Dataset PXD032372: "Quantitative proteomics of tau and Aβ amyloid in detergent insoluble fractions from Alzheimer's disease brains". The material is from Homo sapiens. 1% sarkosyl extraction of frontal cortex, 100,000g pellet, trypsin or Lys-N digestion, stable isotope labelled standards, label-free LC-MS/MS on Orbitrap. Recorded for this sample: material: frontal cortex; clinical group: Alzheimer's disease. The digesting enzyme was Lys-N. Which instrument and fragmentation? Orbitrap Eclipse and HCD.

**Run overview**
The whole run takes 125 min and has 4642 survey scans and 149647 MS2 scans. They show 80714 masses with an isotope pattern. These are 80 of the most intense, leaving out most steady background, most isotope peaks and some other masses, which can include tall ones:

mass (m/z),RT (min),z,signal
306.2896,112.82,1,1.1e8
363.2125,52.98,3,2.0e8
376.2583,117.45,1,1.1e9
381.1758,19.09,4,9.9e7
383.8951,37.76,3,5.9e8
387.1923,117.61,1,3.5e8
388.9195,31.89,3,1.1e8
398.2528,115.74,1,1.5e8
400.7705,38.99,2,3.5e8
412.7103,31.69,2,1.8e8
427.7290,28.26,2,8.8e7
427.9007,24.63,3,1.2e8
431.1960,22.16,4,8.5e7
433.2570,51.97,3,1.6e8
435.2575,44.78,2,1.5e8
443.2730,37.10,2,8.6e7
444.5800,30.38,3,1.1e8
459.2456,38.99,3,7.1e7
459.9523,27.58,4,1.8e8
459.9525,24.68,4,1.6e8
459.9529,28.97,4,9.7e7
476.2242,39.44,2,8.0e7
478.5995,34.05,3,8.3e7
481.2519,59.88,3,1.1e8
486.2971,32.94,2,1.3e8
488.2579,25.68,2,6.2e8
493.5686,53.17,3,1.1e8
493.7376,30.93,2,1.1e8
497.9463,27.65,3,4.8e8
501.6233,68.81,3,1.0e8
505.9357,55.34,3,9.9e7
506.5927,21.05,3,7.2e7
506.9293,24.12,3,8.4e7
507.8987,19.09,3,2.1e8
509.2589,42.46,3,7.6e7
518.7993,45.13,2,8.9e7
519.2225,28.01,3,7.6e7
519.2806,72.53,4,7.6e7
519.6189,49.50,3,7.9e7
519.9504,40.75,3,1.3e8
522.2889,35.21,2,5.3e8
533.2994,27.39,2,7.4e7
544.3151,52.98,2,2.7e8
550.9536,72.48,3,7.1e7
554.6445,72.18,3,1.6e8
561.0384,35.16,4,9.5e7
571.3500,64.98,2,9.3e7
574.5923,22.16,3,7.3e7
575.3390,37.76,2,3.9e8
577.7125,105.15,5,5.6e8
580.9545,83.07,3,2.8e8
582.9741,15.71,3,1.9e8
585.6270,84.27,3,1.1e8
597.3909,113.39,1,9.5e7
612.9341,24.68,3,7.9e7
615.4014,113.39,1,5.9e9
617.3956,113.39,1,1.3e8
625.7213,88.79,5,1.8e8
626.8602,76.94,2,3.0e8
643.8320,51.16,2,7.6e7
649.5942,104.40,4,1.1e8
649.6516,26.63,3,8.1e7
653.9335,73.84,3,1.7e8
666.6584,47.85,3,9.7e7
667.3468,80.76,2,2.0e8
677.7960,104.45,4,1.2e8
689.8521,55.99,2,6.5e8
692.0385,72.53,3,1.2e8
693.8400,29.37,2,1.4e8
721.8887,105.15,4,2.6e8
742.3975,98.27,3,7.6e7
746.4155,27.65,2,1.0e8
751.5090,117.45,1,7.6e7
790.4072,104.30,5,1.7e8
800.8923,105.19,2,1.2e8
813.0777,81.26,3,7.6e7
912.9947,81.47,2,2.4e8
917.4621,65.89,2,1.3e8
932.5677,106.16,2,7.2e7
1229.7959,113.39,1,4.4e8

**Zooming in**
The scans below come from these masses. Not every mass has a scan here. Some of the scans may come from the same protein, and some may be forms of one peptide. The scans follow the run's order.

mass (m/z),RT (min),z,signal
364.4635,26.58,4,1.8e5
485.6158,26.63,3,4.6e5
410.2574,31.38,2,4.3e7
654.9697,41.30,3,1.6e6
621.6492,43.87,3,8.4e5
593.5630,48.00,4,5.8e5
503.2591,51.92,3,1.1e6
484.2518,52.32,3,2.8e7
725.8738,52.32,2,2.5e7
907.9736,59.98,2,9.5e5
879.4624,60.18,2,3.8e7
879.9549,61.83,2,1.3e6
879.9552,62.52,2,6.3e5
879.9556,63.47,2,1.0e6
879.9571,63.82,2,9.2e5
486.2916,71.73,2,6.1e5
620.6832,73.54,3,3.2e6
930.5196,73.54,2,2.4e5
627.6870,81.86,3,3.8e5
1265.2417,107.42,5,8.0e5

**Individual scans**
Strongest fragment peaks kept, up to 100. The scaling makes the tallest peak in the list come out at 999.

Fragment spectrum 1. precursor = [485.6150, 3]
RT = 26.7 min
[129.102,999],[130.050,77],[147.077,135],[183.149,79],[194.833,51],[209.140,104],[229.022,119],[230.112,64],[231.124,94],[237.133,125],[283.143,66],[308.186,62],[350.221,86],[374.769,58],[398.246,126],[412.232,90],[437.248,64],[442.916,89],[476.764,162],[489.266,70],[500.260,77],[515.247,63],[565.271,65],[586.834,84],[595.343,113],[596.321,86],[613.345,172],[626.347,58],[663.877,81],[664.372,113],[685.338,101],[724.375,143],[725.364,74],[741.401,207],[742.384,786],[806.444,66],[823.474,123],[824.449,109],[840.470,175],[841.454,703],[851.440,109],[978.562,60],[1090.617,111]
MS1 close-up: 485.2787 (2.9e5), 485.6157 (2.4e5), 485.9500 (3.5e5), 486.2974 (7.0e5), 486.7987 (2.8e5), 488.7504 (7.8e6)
Matched peaks: y2 +PN at 230.11 | y4 +NR at 500.26 | y5 +L at 613.35 | y6 +Q at 741.40 | y7 +V at 840.47 | y8²⁺ +H at 489.27 | y9 +L at 1090.62 | y10²⁺ +V at 595.34 | y11²⁺ +H at 663.88 | y11³⁺ at 442.92 | b5²⁺ at 308.19 | y5-NH3 at 596.32 | y6-NH3 at 724.38 | y7-NH3²⁺ at 412.23 | y10-NH3²⁺ at 586.83 | int HVL at 350.22
Assignment: KHVLHVQLNRPN - 99%
From: Delta(3,5)-Delta(2,4)-dienoyl-CoA isomerase, mitochondrial (ECH1, Q13011)

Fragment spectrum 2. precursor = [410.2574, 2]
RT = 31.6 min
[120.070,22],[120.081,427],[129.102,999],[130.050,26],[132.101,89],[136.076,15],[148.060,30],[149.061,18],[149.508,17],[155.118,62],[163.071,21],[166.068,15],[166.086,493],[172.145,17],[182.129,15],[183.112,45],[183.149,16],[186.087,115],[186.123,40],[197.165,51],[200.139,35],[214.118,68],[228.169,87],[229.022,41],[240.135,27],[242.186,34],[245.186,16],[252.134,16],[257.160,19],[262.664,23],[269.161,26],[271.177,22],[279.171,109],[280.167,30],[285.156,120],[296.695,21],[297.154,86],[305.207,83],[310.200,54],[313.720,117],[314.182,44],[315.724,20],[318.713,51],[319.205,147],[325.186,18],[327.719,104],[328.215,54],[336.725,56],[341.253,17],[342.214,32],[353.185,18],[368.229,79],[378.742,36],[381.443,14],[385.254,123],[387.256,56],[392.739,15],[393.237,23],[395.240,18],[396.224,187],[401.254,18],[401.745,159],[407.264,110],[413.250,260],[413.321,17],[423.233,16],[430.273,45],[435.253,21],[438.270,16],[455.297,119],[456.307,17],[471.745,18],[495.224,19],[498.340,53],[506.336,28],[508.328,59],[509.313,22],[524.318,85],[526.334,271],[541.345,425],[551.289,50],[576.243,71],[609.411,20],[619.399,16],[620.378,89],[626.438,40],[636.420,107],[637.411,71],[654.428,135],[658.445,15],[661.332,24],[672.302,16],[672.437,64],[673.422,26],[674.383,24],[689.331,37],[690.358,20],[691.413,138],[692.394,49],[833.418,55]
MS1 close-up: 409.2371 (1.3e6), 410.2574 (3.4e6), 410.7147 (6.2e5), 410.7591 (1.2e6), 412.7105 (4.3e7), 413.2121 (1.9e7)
Matched peaks: y1 +F at 166.09 | y2 +I at 279.17 | y3 +K at 407.26 | y4 +V at 506.34 | y5 +N at 620.38 | y6 +A at 691.41 | b2 +KA at 200.14 | b3 +N at 314.18 | b4 +V at 413.25 | b5 +K at 541.35 | b5²⁺ at 271.18 | b6 +I at 654.43 | b6²⁺ at 327.72 | y6-NH3 at 674.38 | b2-H2O at 182.13 | b2-NH3 at 183.11 | b3-NH3 at 297.15 | b4-H2O at 395.24 | b4-NH3 at 396.22 | b5-NH3 at 524.32 | b5-NH3²⁺ at 262.66 | b6-H2O at 636.42 | b6-H2O²⁺ at 318.71 | b6-NH3²⁺ at 319.21 | a2 at 172.15 | a4 at 385.25 | a6 at 626.44 | precursor-H2O²⁺ at 401.25 | precursor-NH3²⁺ at 401.75 | int AN at 186.09 | int NV-CO at 186.12 | int NV at 214.12 | int VK at 228.17 | int KI at 242.19 | int ANV at 285.16 | int VKI at 341.25 | int NVK at 342.21 | int NVKI at 455.30 | imm F at 120.08
Assignment: KANVKIF - 99%
From: Malate dehydrogenase, cytoplasmic (MDH1, P40925)

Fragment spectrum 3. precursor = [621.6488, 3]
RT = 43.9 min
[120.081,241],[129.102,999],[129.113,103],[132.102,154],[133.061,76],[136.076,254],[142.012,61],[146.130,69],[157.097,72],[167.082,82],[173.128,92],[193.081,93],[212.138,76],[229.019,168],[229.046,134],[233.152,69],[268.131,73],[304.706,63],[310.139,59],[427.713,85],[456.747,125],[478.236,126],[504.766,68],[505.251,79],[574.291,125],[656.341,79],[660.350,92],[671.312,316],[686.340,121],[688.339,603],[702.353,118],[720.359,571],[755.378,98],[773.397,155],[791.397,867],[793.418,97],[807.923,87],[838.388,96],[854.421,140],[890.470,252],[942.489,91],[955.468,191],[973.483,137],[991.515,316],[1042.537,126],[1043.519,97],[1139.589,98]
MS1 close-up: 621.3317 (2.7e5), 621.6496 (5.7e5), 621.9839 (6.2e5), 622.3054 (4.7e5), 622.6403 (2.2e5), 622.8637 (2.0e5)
Matched peaks: y2 +SS at 193.08 | y8 at 720.36 | y9 +A at 791.40 | y10 +V at 890.47 | y11 +T at 991.52 | b5 at 574.29 | b6 +N at 688.34 | b9 +PST at 973.48 | y8-H2O at 702.35 | y9-H2O at 773.40 | b6-NH3 at 671.31 | b8-H2O at 854.42 | b8-H2O²⁺ at 427.71 | b9-H2O at 955.47 | b9-H2O²⁺ at 478.24 | imm R at 129.11
Assignment: KWSTANPSTVAGRVSAGSS - 90%
From: CLIP-associating protein 2 (CLASP2, O75122)

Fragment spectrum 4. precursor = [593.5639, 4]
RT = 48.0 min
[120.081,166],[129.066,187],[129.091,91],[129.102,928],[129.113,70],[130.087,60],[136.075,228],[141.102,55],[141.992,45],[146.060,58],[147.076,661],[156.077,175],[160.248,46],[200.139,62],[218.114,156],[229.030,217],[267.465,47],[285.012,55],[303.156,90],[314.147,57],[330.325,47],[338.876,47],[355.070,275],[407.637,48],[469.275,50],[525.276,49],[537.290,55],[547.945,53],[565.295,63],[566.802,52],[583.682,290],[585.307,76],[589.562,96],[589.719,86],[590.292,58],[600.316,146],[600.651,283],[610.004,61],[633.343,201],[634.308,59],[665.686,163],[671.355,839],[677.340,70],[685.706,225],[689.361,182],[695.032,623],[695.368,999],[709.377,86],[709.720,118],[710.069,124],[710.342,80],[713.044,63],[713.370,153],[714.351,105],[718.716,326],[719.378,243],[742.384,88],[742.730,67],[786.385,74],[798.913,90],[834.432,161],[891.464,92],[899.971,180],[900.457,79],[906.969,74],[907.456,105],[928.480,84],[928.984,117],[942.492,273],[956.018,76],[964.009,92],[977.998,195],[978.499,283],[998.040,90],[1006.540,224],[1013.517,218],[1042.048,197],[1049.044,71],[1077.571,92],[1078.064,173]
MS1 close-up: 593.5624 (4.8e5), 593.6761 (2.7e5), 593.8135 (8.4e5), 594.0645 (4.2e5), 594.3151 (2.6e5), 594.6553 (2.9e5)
Matched peaks: y2 +GA at 147.08 | y3 +A at 218.11 | b2 +KA at 200.14 | b17²⁺ at 899.97 | b17³⁺ at 600.32 | b18³⁺ +V at 633.34 | b19²⁺ +N at 1006.54 | b19³⁺ at 671.36 | b20²⁺ +A at 1042.05 | b20³⁺ at 695.03 | b21²⁺ +A at 1077.57 | b21³⁺ at 718.72 | b22³⁺ +A at 742.38 | y2-H2O at 129.07 | b5-H2O at 469.28 | b17-NH3²⁺ at 891.46 | imm R at 129.11 | b17³⁺+i at 600.65 | b20³⁺+i at 695.37 | b21²⁺+i at 1078.06
Assignment: KASSLPGSLQRSRSDIDVNAAAGA - 90%
From: CLIP-associating protein 2 (CLASP2, O75122)

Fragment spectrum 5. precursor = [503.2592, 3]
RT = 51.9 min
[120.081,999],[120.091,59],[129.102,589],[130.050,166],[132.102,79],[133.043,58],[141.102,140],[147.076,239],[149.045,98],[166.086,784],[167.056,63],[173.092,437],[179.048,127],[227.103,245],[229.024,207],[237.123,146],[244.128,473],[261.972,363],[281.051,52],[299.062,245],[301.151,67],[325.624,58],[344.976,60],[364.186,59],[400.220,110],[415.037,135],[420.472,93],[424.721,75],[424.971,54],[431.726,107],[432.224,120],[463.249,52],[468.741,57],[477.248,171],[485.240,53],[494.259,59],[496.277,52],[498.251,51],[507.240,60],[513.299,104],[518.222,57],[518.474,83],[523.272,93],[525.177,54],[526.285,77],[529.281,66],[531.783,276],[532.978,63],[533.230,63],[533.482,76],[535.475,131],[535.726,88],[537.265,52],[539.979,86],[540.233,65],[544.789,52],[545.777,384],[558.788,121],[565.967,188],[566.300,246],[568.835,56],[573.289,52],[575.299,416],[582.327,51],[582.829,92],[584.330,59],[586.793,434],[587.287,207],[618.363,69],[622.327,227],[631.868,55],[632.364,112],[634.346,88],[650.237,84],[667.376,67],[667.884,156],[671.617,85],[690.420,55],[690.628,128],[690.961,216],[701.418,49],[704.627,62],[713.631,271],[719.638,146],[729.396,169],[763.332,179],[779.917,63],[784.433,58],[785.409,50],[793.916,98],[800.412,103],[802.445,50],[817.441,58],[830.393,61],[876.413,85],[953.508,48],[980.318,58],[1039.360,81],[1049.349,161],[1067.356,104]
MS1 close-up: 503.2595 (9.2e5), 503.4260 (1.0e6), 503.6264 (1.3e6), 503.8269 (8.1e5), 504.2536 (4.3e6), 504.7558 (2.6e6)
Matched peaks: y1 +F at 166.09 | y2 +A at 237.12 | b2 +KD[+57.0215] at 301.15 | b3 +V at 400.22 | b4 +I at 513.30 | b5 +A at 584.33 | b7 +TD at 800.41 | b9²⁺ +KE at 529.28 | b10²⁺ +D at 586.79 | y10-H2O²⁺ at 545.78 | b4-NH3 at 496.28 | b6-H2O at 667.38 | imm F at 120.08
Assignment: KD[+57.0215]VIATDKEDVAF - 55%; or [+57.0215]-KDVIATDKEDVAF - 5%
Positional isomers that this scan does not fully resolve.
From: Malate dehydrogenase, cytoplasmic (MDH1, P40925), if the peptide is right

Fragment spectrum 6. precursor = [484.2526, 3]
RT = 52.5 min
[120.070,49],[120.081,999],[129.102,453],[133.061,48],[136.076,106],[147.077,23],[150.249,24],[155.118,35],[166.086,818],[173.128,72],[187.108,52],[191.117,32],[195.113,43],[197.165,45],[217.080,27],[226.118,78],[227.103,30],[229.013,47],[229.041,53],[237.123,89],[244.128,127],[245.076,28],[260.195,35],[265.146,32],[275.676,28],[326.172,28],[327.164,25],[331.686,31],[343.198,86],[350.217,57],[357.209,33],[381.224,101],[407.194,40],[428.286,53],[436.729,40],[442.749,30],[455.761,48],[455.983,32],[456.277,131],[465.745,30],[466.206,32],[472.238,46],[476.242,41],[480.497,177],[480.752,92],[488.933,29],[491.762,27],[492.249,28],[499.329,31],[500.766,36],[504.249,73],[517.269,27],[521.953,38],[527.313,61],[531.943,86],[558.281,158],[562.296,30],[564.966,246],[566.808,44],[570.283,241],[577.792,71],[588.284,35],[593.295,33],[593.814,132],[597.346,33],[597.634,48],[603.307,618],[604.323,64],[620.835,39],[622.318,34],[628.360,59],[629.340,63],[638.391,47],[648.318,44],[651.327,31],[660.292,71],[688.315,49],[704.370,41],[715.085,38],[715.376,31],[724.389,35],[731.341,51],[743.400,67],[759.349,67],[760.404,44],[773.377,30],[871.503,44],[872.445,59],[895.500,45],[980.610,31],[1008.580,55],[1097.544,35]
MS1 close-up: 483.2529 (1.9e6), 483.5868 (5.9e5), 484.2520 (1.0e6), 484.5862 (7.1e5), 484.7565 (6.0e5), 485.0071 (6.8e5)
Matched peaks: y1 +F at 166.09 | y2 +A at 237.12 | y11²⁺ at 604.32 | b2 +KD at 244.13 | b3 +V at 343.20 | b4 +I at 456.28 | b5 +A at 527.31 | b6 +T at 628.36 | b7 +D at 743.40 | b8 +K at 871.50 | b9²⁺ +E at 500.77 | b10²⁺ +D at 558.28 | b2-H2O at 226.12 | b2-NH3 at 227.10 | b3-NH3 at 326.17 | b9-H2O²⁺ at 491.76 | b9-NH3²⁺ at 492.25 | b10-H2O at 1097.54 | a4 at 428.29 | int KEDV at 472.24 | imm F at 120.08
Assignment: KDVIATDKEDVAF - 99%
From: Malate dehydrogenase, cytoplasmic (MDH1, P40925)

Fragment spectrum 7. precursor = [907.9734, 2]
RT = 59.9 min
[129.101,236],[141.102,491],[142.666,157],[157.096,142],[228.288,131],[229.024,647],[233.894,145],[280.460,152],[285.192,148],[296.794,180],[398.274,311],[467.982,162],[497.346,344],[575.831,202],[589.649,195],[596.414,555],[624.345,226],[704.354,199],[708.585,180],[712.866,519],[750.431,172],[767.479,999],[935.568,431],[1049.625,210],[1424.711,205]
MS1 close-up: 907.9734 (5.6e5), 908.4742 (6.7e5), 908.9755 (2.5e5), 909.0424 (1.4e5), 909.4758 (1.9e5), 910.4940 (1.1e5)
Matched peaks: b2 +[+57.0215]-KV at 285.19 | b3 +I at 398.27 | b4 +V at 497.35 | b5 +V at 596.41 | b7 +GN at 767.48 | b9 +PA at 935.57 | b10 +N at 1049.63 | b11²⁺ +T at 575.83 | b13 +NC[+57.0215] at 1424.71 | b13²⁺ at 712.87 | b12-NH3²⁺ at 624.35 | b13-NH3²⁺ at 704.35 | int VG-CO at 129.10 | int VG at 157.10
Assignment: [+57.0215]-KVIVVGNPANTNC[+57.0215]LTAS - 60%; or K[+57.0215]VIVVGNPANTNC[+57.0215]LTAS - 10%
Positional isomers that this scan does not fully resolve.
From: Malate dehydrogenase, cytoplasmic (MDH1, P40925), if the peptide is right

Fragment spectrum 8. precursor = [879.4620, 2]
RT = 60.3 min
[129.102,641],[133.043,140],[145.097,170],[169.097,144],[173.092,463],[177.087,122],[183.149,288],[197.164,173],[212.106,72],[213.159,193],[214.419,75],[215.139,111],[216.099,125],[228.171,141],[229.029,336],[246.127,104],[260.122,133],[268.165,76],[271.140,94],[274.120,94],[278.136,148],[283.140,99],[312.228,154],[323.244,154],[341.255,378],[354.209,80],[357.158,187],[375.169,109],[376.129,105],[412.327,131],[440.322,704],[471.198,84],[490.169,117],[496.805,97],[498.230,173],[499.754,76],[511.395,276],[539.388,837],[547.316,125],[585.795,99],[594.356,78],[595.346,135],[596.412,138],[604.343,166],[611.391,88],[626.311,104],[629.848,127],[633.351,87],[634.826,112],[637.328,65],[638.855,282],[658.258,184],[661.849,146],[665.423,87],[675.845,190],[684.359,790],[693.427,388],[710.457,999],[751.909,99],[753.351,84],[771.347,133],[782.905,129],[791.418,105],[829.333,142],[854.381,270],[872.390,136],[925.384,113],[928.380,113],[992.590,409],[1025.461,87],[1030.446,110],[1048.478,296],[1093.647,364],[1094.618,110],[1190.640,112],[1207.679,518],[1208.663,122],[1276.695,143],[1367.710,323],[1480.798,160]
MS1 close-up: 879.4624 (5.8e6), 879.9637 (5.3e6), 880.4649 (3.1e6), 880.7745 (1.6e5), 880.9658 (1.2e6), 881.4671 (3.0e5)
Matched peaks: y2 +AS at 177.09 | y3 +T at 278.14 | y10 at 1048.48 | b2 +KV at 228.17 | b3 +I at 341.26 | b4 +V at 440.32 | b5 +V at 539.39 | b6 +G at 596.41 | b7 +N at 710.46 | b10 +PAN at 992.59 | b10²⁺ at 496.81 | b11 +T at 1093.65 | b11²⁺ at 547.32 | b12 +N at 1207.68 | b12²⁺ at 604.34 | b13 +C[+57.0215] at 1367.71 | b13²⁺ at 684.36 | b14 +L at 1480.80 | b15²⁺ +T at 791.42 | y3-H2O at 260.12 | b3-H2O at 323.24 | b7-NH3 at 693.43 | b12-H2O²⁺ at 595.35 | b13-NH3²⁺ at 675.85 | b15-NH3²⁺ at 782.91 | a4 at 412.33 | a5 at 511.40 | int TA-CO at 145.10 | int PA at 169.10 | int TA at 173.09 | int VI at 213.16 | int LT at 215.14 | int NT at 216.10 | int C[+57.0215]L-CO at 246.13 | int VGN at 271.14 | int C[+57.0215]L at 274.12 | int NPA at 283.14 | int VIV at 312.23 | int C[+57.0215]LT-H2O at 357.16 | int C[+57.0215]LT at 375.17 | int TNC[+57.0215] at 376.13 | int NTNC[+57.0215] at 490.17 | int PANTN at 498.23 | int PANTNC[+57.0215] at 658.26 | imm C(cam) at 133.04
Assignment: KVIVVGNPANTNC[+57.0215]LTAS - 99%
From: Malate dehydrogenase, cytoplasmic (MDH1, P40925)

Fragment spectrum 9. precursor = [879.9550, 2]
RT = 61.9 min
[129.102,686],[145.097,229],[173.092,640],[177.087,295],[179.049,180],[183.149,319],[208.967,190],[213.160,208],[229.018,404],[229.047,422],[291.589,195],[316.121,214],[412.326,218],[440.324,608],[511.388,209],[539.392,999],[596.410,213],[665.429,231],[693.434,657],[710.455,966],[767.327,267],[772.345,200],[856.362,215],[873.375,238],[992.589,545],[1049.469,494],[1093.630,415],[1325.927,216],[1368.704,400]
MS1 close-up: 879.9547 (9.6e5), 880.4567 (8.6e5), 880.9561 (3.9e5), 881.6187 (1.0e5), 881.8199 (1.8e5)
Relative to scan 8, this peptide measures about 0.99 Da heavier. Recurring here: that scan's b4, b5, b6, b7, b10, b11 and y2. Moved by the same mass: that scan's b13 to 1368.70, y10 to 1049.47.
Matched peaks: y2 +AS at 177.09 | y7 at 767.33 | y10 +PAN at 1049.47 | b4 at 440.32 | b5 +V at 539.39 | b6 +G at 596.41 | b7 +N at 710.46 | b10 +PAN at 992.59 | b11 +T at 1093.63 | b13 +N[+0.9840]C[+57.0215] at 1368.70 | b7-NH3 at 693.43 | a4 at 412.33 | int TA-CO at 145.10 | int TA at 173.09 | int VI at 213.16
Assignment: KVIVVGNPANTN[+0.9840]C[+57.0215]LTAS - 95%
From: Malate dehydrogenase, cytoplasmic (MDH1, P40925)

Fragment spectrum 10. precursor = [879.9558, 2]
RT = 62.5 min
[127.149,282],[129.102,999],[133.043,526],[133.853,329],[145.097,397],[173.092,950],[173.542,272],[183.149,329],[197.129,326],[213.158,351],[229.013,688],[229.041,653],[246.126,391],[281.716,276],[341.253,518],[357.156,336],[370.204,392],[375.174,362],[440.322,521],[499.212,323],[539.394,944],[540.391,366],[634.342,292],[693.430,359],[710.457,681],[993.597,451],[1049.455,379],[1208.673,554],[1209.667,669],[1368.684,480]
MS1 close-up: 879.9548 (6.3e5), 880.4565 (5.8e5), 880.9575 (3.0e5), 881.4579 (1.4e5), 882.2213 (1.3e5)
Same precursor as scan 9. Recurring here: scan 9's b4, b5, b7, b13 and y10.
Matched peaks: y10 at 1049.46 | b3 +KVI at 341.25 | b4 +V at 440.32 | b5 +V at 539.39 | b7 +GN at 710.46 | b12 at 1208.67 | b13 +C[+57.0215] at 1368.68 | b7-NH3 at 693.43 | int PANTN[+0.9840] at 499.21 | imm C(cam) at 133.04 | b12+i at 1209.67
Assignment: KVIVVGNPANTN[+0.9840]C[+57.0215]LTAS - 70%; or KVIVVGNPAN[+0.9840]TNC[+57.0215]LTAS - 20%
Positional isomers that this scan does not fully resolve.
From: Malate dehydrogenase, cytoplasmic (MDH1, P40925)

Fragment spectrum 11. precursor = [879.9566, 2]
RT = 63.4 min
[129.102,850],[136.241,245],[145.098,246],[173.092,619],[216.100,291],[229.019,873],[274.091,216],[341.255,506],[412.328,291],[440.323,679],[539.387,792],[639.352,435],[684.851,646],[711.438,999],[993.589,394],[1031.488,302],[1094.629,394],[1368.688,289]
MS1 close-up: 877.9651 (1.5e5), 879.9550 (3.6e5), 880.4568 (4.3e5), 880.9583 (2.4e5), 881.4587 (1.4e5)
Same precursor as scan 9, but 2 min later. A modification may sit on another residue here, which would move the fragments between the two sites. Recurring here: that scan's b4, b5 and b13.
Matched peaks: b3 +KVI at 341.26 | b4 +V at 440.32 | b5 +V at 539.39 | b7 +GN[+0.9840] at 711.44 | b10 +PAN at 993.59 | b11 +T at 1094.63 | b13 +NC[+57.0215] at 1368.69 | b13²⁺ at 684.85 | a4 at 412.33 | int TA-CO at 145.10 | int TA at 173.09 | int NT at 216.10
Assignment: KVIVVGN[+0.9840]PANTNC[+57.0215]LTAS - 85%
From: Malate dehydrogenase, cytoplasmic (MDH1, P40925)

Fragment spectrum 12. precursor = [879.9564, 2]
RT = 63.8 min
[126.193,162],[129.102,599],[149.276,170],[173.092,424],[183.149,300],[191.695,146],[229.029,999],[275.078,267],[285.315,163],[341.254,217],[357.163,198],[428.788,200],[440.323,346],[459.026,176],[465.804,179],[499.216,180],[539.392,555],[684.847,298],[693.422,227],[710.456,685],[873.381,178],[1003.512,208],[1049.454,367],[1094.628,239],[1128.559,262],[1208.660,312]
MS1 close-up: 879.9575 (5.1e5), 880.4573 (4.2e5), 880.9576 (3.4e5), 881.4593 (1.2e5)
The same precursor as scan 11 and at about the same time. A modification may sit on another residue here, which would move the fragments between the two sites. Recurring here: scan 11's b3, b4, b5, b11 and b13²⁺.
Matched peaks: y10 at 1049.45 | b3 +KVI at 341.25 | b4 +V at 440.32 | b5 +V at 539.39 | b7 +GN at 710.46 | b11 at 1094.63 | b12 +N at 1208.66 | b13²⁺ +C[+57.0215] at 684.85 | b7-NH3 at 693.42 | int TA at 173.09 | int NC[+57.0215] at 275.08 | int PAN[+0.9840]TN at 499.22
Assignment: KVIVVGNPAN[+0.9840]TNC[+57.0215]LTAS - 65%; or KVIVVGNPANTN[+0.9840]C[+57.0215]LTAS - 15%
Positional isomers that this scan does not fully resolve.
From: Malate dehydrogenase, cytoplasmic (MDH1, P40925)

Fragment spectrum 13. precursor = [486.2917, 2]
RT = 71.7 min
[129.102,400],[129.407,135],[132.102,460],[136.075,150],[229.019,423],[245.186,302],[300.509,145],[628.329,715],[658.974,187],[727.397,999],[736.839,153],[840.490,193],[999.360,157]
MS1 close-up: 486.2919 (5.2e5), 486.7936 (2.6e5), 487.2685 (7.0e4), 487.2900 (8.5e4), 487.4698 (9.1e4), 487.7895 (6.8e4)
Matched peaks: y1 +L at 132.10 | y2 +I at 245.19 | b6 at 628.33 | b7 +V at 727.40 | b8 +I at 840.49
Assignment: KIDVGDVIL - 90%
From: Tyrosine-protein phosphatase non-receptor type 13 (PTPN13, Q12923)

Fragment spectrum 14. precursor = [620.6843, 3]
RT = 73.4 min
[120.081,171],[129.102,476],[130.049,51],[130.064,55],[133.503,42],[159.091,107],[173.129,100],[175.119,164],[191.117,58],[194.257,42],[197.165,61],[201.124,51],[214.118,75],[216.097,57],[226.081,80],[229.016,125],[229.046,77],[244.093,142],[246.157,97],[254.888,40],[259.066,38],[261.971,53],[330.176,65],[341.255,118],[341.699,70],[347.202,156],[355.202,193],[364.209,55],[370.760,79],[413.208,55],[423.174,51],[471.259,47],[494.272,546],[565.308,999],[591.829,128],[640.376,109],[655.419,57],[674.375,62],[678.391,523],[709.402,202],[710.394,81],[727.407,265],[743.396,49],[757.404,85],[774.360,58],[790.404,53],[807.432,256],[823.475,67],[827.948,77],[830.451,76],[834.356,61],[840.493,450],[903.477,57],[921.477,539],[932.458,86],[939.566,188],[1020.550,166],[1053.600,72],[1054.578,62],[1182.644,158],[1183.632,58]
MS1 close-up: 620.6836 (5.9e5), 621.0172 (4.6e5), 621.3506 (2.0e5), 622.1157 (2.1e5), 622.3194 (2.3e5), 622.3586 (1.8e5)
Matched peaks: y1 +R at 175.12 | y2 +A at 246.16 | y3 +T at 347.20 | y4 +F at 494.27 | y5 +A at 565.31 | y6 +L at 678.39 | y7 +E at 807.43 | y8 +N at 921.48 | y9 +V at 1020.55 | b3 +KVI at 341.26 | b6 +GNQ at 640.38 | b7 +S at 727.41 | b7²⁺ at 364.21 | b8 +L at 840.49 | b9 +V at 939.57 | b10 +N at 1053.60 | b11 +E at 1182.64 | b11²⁺ at 591.83 | y3-NH3 at 330.18 | y7-NH3 at 790.40 | y8-H2O at 903.48 | b7-H2O at 709.40 | b7-H2O²⁺ at 355.20 | b8-NH3 at 823.48 | int SL-CO at 173.13 | int SL at 201.12 | int VN at 214.12 | int QS at 216.10 | int NE-H2O at 226.08 | int NE at 244.09 | imm F at 120.08
Assignment: KVIGNQSLVNELAFTAR - 99%
From: Delta(3,5)-Delta(2,4)-dienoyl-CoA isomerase, mitochondrial (ECH1, Q13011)

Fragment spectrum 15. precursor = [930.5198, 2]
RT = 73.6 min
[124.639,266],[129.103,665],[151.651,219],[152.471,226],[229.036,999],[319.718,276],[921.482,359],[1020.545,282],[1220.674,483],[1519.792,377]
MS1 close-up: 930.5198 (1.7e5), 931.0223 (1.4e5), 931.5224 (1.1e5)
Matched peaks: y8 at 921.48 | y9 +V at 1020.55 | y11 +SL at 1220.67 | y14 +GNQ at 1519.79
Assignment: KVIGNQSLVNELAFTAR - 90%
From: Delta(3,5)-Delta(2,4)-dienoyl-CoA isomerase, mitochondrial (ECH1, Q13011)

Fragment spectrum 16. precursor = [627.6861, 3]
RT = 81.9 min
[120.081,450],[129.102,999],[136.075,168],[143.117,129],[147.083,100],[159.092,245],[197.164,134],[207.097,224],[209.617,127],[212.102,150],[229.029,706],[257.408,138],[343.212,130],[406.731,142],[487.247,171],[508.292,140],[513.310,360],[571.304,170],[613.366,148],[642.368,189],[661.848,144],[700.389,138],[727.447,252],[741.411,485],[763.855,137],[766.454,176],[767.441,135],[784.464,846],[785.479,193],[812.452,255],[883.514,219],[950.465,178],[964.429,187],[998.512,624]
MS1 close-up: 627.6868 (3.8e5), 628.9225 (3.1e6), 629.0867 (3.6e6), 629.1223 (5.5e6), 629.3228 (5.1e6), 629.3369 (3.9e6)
Matched peaks: y4 at 513.31 | y6 +TL at 727.45 | y7 +G at 784.46 | b5 at 571.30 | b7 +GL at 741.41 | b8 +A at 812.45 | b8²⁺ at 406.73 | b10 +AD at 998.51 | y7-H2O at 766.45 | y7-NH3 at 767.44
Assignment: KEVDVGLAADVGTLQRLP - 90%
From: Delta(3,5)-Delta(2,4)-dienoyl-CoA isomerase, mitochondrial (ECH1, Q13011)

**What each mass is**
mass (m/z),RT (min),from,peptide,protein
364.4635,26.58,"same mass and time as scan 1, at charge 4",KHVLHVQLNRPN,ECH1
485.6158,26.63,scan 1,KHVLHVQLNRPN,ECH1
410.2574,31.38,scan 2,KANVKIF,MDH1
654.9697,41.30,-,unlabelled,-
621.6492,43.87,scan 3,KWSTANPSTVAGRVSAGSS,CLASP2
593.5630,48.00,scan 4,KASSLPGSLQRSRSDIDVNAAAGA,CLASP2
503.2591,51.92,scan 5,KD[+57.0215]VIATDKEDVAF (uncertain),"MDH1, if the peptide is right"
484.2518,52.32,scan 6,KDVIATDKEDVAF,MDH1
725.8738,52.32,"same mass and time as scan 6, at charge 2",KDVIATDKEDVAF,MDH1
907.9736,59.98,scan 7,[+57.0215]-KVIVVGNPANTNC[+57.0215]LTAS (uncertain),"MDH1, if the peptide is right"
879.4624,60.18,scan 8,KVIVVGNPANTNC[+57.0215]LTAS,MDH1
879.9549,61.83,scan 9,KVIVVGNPANTN[+0.9840]C[+57.0215]LTAS,MDH1
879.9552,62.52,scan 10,KVIVVGNPANTN[+0.9840]C[+57.0215]LTAS (site uncertain),MDH1
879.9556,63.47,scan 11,KVIVVGN[+0.9840]PANTNC[+57.0215]LTAS,MDH1
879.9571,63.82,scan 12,KVIVVGNPAN[+0.9840]TNC[+57.0215]LTAS (site uncertain),MDH1
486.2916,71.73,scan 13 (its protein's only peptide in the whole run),KIDVGDVIL,PTPN13 (rests on one peptide)
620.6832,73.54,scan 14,KVIGNQSLVNELAFTAR,ECH1
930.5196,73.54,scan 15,KVIGNQSLVNELAFTAR,ECH1
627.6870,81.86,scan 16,KEVDVGLAADVGTLQRLP,ECH1
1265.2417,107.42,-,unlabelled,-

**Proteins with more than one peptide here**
- Scans 1, 14, 15 and 16: 3 peptides of Delta(3,5)-Delta(2,4)-dienoyl-CoA isomerase, mitochondrial (ECH1, Q13011). These scans cover residues 65-76 and 196-230 of its 328 residues.
- Scans 2, 6, 8, 9, 10, 11 and 12: 3 peptides of Malate dehydrogenase, cytoplasmic (MDH1, P40925). These scans cover residues 66-78, 103-109 and 125-141 of its 334 residues. Scans 5 and 7 may belong here too.
- Scans 3 and 4: 2 peptides of CLIP-associating protein 2 (CLASP2, O75122). These scans cover residues 338-380 of its 1294 residues.